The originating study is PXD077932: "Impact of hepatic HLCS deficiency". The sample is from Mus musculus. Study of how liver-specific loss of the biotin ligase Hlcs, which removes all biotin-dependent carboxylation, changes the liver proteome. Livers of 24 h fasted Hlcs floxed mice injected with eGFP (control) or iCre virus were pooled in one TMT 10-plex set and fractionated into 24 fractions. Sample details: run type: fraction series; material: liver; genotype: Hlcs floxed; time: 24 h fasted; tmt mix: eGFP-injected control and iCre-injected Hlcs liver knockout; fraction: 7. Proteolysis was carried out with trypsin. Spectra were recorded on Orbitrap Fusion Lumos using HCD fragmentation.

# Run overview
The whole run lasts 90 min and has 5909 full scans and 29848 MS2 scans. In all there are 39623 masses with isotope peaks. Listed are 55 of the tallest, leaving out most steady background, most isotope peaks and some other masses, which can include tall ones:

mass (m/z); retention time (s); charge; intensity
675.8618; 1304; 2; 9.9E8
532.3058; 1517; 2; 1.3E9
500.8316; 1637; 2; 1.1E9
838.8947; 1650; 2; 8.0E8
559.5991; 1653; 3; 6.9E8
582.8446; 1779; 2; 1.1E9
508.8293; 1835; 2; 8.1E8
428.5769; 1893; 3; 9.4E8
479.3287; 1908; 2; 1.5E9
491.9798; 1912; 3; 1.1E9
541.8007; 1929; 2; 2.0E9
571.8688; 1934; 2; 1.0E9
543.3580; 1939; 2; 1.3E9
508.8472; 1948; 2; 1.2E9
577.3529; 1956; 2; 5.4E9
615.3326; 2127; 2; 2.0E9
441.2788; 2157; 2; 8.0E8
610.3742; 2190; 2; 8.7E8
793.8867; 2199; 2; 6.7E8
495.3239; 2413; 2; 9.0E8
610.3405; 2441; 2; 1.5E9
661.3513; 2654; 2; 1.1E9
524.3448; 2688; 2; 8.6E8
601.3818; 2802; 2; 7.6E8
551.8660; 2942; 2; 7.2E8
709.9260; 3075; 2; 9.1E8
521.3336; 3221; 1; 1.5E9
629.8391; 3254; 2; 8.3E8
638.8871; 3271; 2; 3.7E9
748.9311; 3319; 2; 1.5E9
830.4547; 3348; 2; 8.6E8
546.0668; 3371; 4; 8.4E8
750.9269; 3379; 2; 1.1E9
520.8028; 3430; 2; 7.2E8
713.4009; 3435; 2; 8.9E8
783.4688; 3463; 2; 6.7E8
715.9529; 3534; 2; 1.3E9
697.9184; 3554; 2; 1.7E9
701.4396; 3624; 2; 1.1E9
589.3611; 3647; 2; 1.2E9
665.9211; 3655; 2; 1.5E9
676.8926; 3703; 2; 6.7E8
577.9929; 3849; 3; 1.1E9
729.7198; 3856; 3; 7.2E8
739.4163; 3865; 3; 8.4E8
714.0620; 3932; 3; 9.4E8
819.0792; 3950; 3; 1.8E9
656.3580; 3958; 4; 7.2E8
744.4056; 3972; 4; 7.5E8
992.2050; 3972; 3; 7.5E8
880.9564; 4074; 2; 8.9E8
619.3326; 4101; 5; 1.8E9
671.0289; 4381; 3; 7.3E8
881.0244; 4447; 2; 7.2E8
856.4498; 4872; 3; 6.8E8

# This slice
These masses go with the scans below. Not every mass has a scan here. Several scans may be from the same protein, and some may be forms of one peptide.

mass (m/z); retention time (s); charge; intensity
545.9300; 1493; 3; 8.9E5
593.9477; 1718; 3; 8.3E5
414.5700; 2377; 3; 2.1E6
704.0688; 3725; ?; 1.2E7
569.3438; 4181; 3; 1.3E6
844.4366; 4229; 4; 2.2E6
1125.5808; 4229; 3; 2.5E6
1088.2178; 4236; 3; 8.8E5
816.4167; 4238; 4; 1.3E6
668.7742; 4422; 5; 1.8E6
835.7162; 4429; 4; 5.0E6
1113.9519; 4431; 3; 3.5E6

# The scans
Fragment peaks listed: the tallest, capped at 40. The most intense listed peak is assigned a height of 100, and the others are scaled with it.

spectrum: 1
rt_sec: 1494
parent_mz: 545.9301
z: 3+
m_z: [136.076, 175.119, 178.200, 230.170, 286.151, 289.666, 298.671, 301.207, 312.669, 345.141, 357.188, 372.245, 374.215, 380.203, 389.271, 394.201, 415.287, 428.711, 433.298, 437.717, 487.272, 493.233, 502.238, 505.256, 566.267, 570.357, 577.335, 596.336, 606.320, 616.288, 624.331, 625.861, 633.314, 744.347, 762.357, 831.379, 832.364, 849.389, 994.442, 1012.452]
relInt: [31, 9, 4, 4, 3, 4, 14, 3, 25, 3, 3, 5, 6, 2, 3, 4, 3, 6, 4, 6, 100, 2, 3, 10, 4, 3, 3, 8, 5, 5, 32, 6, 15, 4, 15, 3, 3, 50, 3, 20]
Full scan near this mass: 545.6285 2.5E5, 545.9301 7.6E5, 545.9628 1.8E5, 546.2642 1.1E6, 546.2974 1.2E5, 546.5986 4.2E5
Call: [+229.1629]-AADHYSEQMAQR (0.99)
Annotated peaks:
mz,ion
136.076,imm Y
175.119,y1
230.170,intact tag
286.151,y2-NH3
301.207,b1
312.669,b4++
345.141,int. SEQ
357.188,y3-NH3
372.245,b2
374.215,y3
394.201,b5++
428.711,b6-H2O++
437.717,b6++
487.272,b3
493.233,b7-H2O++
502.238,b7++
505.256,y4
566.267,b8++
596.336,a4
606.320,b4-H2O
616.288,y5-NH3
624.331,b4
633.314,y5
744.347,y6-H2O
762.357,y6
831.379,y7-H2O
832.364,y7-NH3
849.389,y7
994.442,y8-H2O
1012.452,y8

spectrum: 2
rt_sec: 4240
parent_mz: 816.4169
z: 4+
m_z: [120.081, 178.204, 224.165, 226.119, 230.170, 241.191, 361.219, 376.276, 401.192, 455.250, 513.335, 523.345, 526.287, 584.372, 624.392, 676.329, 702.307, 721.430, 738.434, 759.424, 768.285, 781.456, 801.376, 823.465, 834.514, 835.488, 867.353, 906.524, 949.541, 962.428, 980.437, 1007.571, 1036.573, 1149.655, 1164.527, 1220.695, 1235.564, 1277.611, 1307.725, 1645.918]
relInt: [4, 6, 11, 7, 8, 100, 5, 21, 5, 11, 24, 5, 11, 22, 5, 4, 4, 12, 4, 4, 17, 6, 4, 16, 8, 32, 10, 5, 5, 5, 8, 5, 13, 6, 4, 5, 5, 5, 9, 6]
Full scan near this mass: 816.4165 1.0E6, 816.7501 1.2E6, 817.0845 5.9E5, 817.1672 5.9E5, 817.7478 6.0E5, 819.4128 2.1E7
Call: [+229.1629]-DFPGIYTTINAHQWSETVQPIM[+15.9949]EALR (0.60); else other (0.40)
Annotated peaks:
mz,ion
120.081,imm F
230.170,intact tag
759.424,b5
781.456,y7-CH4SO

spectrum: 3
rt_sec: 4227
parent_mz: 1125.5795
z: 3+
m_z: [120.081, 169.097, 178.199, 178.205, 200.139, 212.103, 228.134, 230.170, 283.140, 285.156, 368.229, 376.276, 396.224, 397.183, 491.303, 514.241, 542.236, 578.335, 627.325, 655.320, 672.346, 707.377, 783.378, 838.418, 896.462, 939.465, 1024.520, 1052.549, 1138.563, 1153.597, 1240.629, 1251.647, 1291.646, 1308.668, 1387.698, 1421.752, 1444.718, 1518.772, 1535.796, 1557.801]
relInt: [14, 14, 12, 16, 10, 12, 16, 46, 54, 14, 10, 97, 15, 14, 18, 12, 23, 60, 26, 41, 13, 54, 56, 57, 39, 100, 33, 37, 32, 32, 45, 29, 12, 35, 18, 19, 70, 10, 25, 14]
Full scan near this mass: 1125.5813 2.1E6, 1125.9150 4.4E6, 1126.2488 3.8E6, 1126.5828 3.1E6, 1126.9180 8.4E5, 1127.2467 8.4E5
Call: FQEHLQLQNLGINPANIGFSTLTMESDK[+229.1629] (0.99)
Annotated peaks:
mz,ion
120.081,imm F
169.097,int. PA
200.139,int. NL-CO
212.103,int. NP
228.134,int. NL
230.170,intact tag
283.140,int. NPA
285.156,int. NLG
376.276,y1
396.224,int. INPA
397.183,int. NPAN
491.303,y2
514.241,a4
542.236,b4
578.335,y3
627.325,a5
655.320,b5
707.377,y4
783.378,b6
838.418,y5
896.462,b7
939.465,y6
1024.520,b8
1052.549,y7
1138.563,b9
1153.597,y8
1240.629,y9
1251.647,b10
1291.646,b11-NH3
1308.668,b11
1387.698,y10
1421.752,b12
1444.718,y11
1518.772,b13-NH3
1535.796,b13
1557.801,y12

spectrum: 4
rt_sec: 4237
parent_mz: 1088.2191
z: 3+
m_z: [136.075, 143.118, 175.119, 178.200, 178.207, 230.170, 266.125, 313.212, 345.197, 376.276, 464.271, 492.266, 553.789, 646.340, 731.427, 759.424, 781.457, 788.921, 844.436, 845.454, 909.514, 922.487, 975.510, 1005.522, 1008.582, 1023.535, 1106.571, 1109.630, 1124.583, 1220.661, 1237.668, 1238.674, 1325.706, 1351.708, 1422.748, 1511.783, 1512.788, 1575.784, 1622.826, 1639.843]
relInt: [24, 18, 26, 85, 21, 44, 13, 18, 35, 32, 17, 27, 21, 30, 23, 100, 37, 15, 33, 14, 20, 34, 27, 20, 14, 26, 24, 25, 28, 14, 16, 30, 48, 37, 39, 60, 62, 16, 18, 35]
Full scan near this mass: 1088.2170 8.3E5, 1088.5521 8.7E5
Call: [+229.1629]-DFPGIYTTINAHQWSETVQPIM[+15.9949]EALR (0.99)
Annotated peaks:
mz,ion
136.075,imm Y
175.119,y1
230.170,intact tag
266.125,int. HQ
345.197,b1
464.271,a2
492.266,b2
646.340,b4
731.427,a5
759.424,b5
781.457,y7-CH4SO
844.436,b13++
845.454,y7
909.514,y8-CH4SO
922.487,b6
1005.522,b7-H2O
1008.582,y9-CH4SO
1023.535,b7
1106.571,b8-H2O
1109.630,y10-CH4SO
1124.583,b8
1237.668,b9
1238.674,y11-CH4SO
1325.706,y12-CH4SO
1351.708,b10
1422.748,b11
1511.783,y13-CH4SO
1512.788,y13-CH4SO iso1
1575.784,y13
1639.843,y14-CH4SO

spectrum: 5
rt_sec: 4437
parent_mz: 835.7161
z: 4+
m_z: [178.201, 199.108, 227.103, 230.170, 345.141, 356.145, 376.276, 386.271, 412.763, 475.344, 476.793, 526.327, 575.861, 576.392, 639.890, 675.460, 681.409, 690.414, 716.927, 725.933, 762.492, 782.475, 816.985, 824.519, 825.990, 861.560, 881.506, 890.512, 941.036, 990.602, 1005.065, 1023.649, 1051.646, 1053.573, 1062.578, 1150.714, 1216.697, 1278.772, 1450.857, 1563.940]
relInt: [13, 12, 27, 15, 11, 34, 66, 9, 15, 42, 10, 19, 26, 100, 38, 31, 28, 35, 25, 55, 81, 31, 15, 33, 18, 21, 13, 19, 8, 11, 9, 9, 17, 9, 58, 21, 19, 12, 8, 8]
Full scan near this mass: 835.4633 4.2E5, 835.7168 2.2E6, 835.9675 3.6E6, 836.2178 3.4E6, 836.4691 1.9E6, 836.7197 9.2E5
Call: [+229.1629]-RPLIDQVVQTALSETQDPEEVSVTVK[+229.1629] (0.99)
Annotated peaks:
mz,ion
199.108,int. PE-CO
227.103,int. PE
230.170,intact tag
345.141,int. TQD
356.145,int. PEE
376.276,y1
386.271,b1
412.763,b5++
475.344,y2
476.793,b6++
526.327,b7++
575.861,b8++
576.392,y3
639.890,b9++
675.460,y4
681.409,b10-H2O++
690.414,b10++
716.927,b11-H2O++
725.933,b11++
762.492,y5
782.475,b12++
816.985,b13-H2O++
824.519,b5
825.990,b13++
861.560,y6
881.506,b14-H2O++
890.512,b14++
941.036,b15++
990.602,y7
1005.065,b16++
1023.649,a7
1051.646,b7
1053.573,b17-H2O++
1062.578,b17++
1150.714,b8
1216.697,y9
1278.772,b9
1450.857,b11
1563.940,b12

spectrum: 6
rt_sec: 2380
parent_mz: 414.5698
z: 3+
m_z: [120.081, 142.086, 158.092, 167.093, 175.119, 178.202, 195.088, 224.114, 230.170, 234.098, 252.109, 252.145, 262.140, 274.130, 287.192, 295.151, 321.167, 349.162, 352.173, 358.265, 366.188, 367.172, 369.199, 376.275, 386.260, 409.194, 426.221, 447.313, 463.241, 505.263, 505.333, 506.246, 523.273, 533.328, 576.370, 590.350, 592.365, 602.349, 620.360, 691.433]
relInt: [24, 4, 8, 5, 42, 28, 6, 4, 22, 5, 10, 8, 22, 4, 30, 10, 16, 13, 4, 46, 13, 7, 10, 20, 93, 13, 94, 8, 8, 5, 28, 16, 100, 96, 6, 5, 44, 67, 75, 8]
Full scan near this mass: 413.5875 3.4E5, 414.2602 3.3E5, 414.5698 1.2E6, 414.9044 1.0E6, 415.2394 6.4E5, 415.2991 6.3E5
Call: [+229.1629]-GVFSVPGGHR (0.99)
Annotated peaks:
mz,ion
120.081,imm F
158.092,y1-NH3
167.093,int. GH-CO
175.119,y1
195.088,int. GH
230.170,intact tag
252.109,int. GGH
262.140,y5++
287.192,b1
295.151,y2-NH3
349.162,int. PGGH
352.173,y3-NH3
358.265,a2
369.199,y3
386.260,b2
409.194,y4-NH3
426.221,y4
505.333,a3
506.246,y5-NH3
523.273,y5
533.328,b3
592.365,a4
602.349,b4-H2O
620.360,b4

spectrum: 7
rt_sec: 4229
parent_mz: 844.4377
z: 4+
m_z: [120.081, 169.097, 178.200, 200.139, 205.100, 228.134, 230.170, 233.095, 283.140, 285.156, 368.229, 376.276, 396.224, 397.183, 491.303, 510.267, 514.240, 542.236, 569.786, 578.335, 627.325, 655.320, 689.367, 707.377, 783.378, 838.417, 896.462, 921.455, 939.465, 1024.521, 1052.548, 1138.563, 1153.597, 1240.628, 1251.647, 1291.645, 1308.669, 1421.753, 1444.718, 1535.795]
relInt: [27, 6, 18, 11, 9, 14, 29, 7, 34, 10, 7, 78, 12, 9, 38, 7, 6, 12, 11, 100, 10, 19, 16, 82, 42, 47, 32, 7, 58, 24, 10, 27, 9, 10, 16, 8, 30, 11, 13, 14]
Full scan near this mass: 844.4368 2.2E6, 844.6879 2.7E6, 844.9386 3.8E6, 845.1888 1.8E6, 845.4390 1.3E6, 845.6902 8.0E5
The same neutral mass as scan 3, in a different charge state and at about the same time. Recurring here: scan 3's y3, y4, y5, y6, y7, y8, y9 and y11.
Call: FQEHLQLQNLGINPANIGFSTLTMESDK[+229.1629] (0.99)
Annotated peaks:
mz,ion
120.081,imm F
169.097,int. PA
200.139,int. NL-CO
205.100,int. TM-CO
228.134,int. NL
230.170,intact tag
233.095,int. TM
283.140,int. NPA
285.156,int. NLG
376.276,y1
396.224,int. INPA
397.183,int. NPAN
491.303,y2
514.240,a4
542.236,b4
569.786,b9++
578.335,y3
627.325,a5
655.320,b5
689.367,y4-H2O
707.377,y4
783.378,b6
838.417,y5
896.462,b7
921.455,y6-H2O
939.465,y6
1024.521,b8
1052.548,y7
1138.563,b9
1153.597,y8
1240.628,y9
1251.647,b10
1291.645,b11-NH3
1308.669,b11
1421.753,b12
1444.718,y11
1535.795,b13

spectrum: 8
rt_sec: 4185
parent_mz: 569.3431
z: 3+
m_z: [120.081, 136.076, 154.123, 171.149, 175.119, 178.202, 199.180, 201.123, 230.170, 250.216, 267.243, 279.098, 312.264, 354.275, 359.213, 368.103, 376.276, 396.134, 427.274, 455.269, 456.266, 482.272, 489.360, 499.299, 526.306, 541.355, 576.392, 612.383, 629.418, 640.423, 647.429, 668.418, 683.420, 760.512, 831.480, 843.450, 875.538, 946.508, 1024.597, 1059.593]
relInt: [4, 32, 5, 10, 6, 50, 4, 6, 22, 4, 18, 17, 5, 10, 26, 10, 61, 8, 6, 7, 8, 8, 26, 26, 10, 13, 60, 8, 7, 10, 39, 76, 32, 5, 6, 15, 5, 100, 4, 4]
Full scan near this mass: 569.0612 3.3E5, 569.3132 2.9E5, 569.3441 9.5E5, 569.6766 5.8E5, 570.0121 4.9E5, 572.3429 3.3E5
Call: [+229.1629]-EPLVYDLASLK[+229.1629] (0.99)
Annotated peaks:
mz,ion
136.076,imm Y
201.123,int. SL
230.170,intact tag
279.098,int. YD
359.213,b1
376.276,y1
456.266,b2
489.360,y2
541.355,a3
576.392,y3
629.418,y4-H2O
640.423,a4
647.429,y4
668.418,b4
760.512,y5
831.480,b5
875.538,y6
946.508,b6
1059.593,b7

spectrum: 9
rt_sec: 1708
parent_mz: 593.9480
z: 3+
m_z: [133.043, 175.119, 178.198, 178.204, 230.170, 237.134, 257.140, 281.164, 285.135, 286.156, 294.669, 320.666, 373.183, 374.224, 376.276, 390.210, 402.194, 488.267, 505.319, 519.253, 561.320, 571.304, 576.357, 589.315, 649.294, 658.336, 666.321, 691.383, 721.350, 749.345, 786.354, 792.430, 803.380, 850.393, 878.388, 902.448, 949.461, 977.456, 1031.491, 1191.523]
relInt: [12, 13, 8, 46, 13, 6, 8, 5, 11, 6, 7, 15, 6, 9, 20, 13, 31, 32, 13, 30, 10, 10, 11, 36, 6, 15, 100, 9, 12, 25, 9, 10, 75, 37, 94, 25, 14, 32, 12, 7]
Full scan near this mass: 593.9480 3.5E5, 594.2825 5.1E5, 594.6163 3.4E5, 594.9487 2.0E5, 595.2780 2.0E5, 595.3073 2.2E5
Call: [+229.1629]-GSNTC[+57.0215]EVHFENTR (0.99)
Annotated peaks:
mz,ion
133.043,imm C(cam)
175.119,y1
230.170,intact tag
237.134,int. VH
257.140,int. HF-CO
285.135,int. HF
373.183,y3-NH3
374.224,b2
390.210,y3
402.194,y6++
488.267,b3
519.253,y4
561.320,a4
571.304,b4-H2O
589.315,b4
649.294,y5-NH3
666.321,y5
721.350,a5
749.345,b5
786.354,y6-NH3
803.380,y6
850.393,a6
878.388,b6
902.448,y7
949.461,a7
977.456,b7
1031.491,y8
1191.523,y9

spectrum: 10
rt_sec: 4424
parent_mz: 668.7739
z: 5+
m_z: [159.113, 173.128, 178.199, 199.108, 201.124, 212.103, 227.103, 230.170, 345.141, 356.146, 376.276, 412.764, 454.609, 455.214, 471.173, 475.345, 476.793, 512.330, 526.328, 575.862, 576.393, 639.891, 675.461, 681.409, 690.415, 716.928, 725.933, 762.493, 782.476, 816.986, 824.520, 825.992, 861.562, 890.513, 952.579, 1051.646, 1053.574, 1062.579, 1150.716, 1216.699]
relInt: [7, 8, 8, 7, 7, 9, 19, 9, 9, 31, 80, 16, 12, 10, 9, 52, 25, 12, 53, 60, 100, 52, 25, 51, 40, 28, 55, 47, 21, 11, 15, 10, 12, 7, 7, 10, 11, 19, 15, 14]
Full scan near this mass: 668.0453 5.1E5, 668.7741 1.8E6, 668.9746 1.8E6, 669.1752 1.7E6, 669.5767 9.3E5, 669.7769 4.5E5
Same neutral mass as scan 5, at another charge and at about the same time. The peaks in common include that scan's b17++, y1, y2, y3, y4, y5, y6 and y9.
Call: [+229.1629]-RPLIDQVVQTALSETQDPEEVSVTVK[+229.1629] (0.99)
Annotated peaks:
mz,ion
173.128,int. LS-CO
199.108,int. PE-CO
201.124,int. LS
227.103,int. PE
230.170,intact tag
345.141,int. TQD
356.146,int. PEE
376.276,y1
412.764,b5++
455.214,int. PEEV
471.173,int. DPEE
475.345,y2
476.793,b6++
526.328,b7++
575.862,b8++
576.393,y3
639.891,b9++
675.461,y4
681.409,b10-H2O++
690.415,b10++
716.928,b11-H2O++
725.933,b11++
762.493,y5
782.476,b12++
816.986,b13-H2O++
824.520,b5
825.992,b13++
861.562,y6
890.513,b14++
952.579,b6
1051.646,b7
1053.574,b17-H2O++
1062.579,b17++
1150.716,b8
1216.699,y9

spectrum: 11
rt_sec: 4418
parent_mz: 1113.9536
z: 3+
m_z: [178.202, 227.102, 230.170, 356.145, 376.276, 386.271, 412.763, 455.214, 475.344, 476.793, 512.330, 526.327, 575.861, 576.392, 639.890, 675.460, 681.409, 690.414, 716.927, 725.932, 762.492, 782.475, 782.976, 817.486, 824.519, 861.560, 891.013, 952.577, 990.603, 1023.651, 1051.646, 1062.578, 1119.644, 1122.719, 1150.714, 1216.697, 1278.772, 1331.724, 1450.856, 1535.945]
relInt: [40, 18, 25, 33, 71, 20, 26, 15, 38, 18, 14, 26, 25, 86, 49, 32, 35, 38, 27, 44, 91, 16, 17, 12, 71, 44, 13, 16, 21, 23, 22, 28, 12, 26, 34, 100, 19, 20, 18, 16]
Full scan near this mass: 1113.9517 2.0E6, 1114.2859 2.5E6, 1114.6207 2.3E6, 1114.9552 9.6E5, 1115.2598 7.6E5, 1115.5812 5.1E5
Same neutral mass as scan 5, at another charge and at about the same time. Shared peaks include scan 5's y1, y2, y3, y4, y5, y6, y7 and y9.
Call: [+229.1629]-RPLIDQVVQTALSETQDPEEVSVTVK[+229.1629] (0.99)
Annotated peaks:
mz,ion
227.102,int. PE
230.170,intact tag
356.145,int. PEE
376.276,y1
386.271,b1
412.763,b5++
455.214,int. PEEV
475.344,y2
476.793,b6++
526.327,b7++
575.861,b8++
576.392,y3
639.890,b9++
675.460,y4
681.409,b10-H2O++
690.414,b10++
716.927,b11-H2O++
725.932,b11++
762.492,y5
782.475,b12++
782.976,b12++ iso1
824.519,b5
861.560,y6
952.577,b6
990.603,y7
1023.651,a7
1051.646,b7
1062.578,b17++
1119.644,y8
1122.719,a8
1150.714,b8
1216.697,y9
1278.772,b9
1331.724,y10
1450.856,b11

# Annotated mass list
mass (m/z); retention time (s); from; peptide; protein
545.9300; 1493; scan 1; [+229.1629]-AADHYSEQMAQR; Gbp7 (or a close relative)
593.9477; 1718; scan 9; [+229.1629]-GSNTC[+57.0215]EVHFENTR; Acad9
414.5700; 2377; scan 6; [+229.1629]-GVFSVPGGHR; Gbp7
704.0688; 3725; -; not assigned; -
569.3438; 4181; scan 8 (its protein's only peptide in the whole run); [+229.1629]-EPLVYDLASLK[+229.1629]; Rnf25 (rests on one peptide)
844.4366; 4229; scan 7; FQEHLQLQNLGINPANIGFSTLTMESDK[+229.1629]; Cltc
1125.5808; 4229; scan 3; FQEHLQLQNLGINPANIGFSTLTMESDK[+229.1629]; Cltc
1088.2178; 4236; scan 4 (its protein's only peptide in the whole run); [+229.1629]-DFPGIYTTINAHQWSETVQPIM[+15.9949]EALR; Cops8 (rests on one peptide)
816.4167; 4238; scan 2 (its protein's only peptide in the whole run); [+229.1629]-DFPGIYTTINAHQWSETVQPIM[+15.9949]EALR (uncertain); Cops8, if the peptide is right (rests on one peptide)
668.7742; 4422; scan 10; [+229.1629]-RPLIDQVVQTALSETQDPEEVSVTVK[+229.1629]; Cltc
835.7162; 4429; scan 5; [+229.1629]-RPLIDQVVQTALSETQDPEEVSVTVK[+229.1629]; Cltc
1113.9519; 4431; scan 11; [+229.1629]-RPLIDQVVQTALSETQDPEEVSVTVK[+229.1629]; Cltc

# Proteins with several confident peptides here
- Scans 1 and 6: 2 peptides of Guanylate-binding protein 7 (Gbp7, Q91Z40). These scans cover residues 330-341 and 424-433 of its 638 residues. 1 of the peptides could also come from a close relative.
- Scans 3, 5, 7, 10 and 11: 2 peptides of Clathrin heavy chain 1 (Cltc, Q68FD5). These scans cover residues 9-36 and 968-993 of its 1675 residues.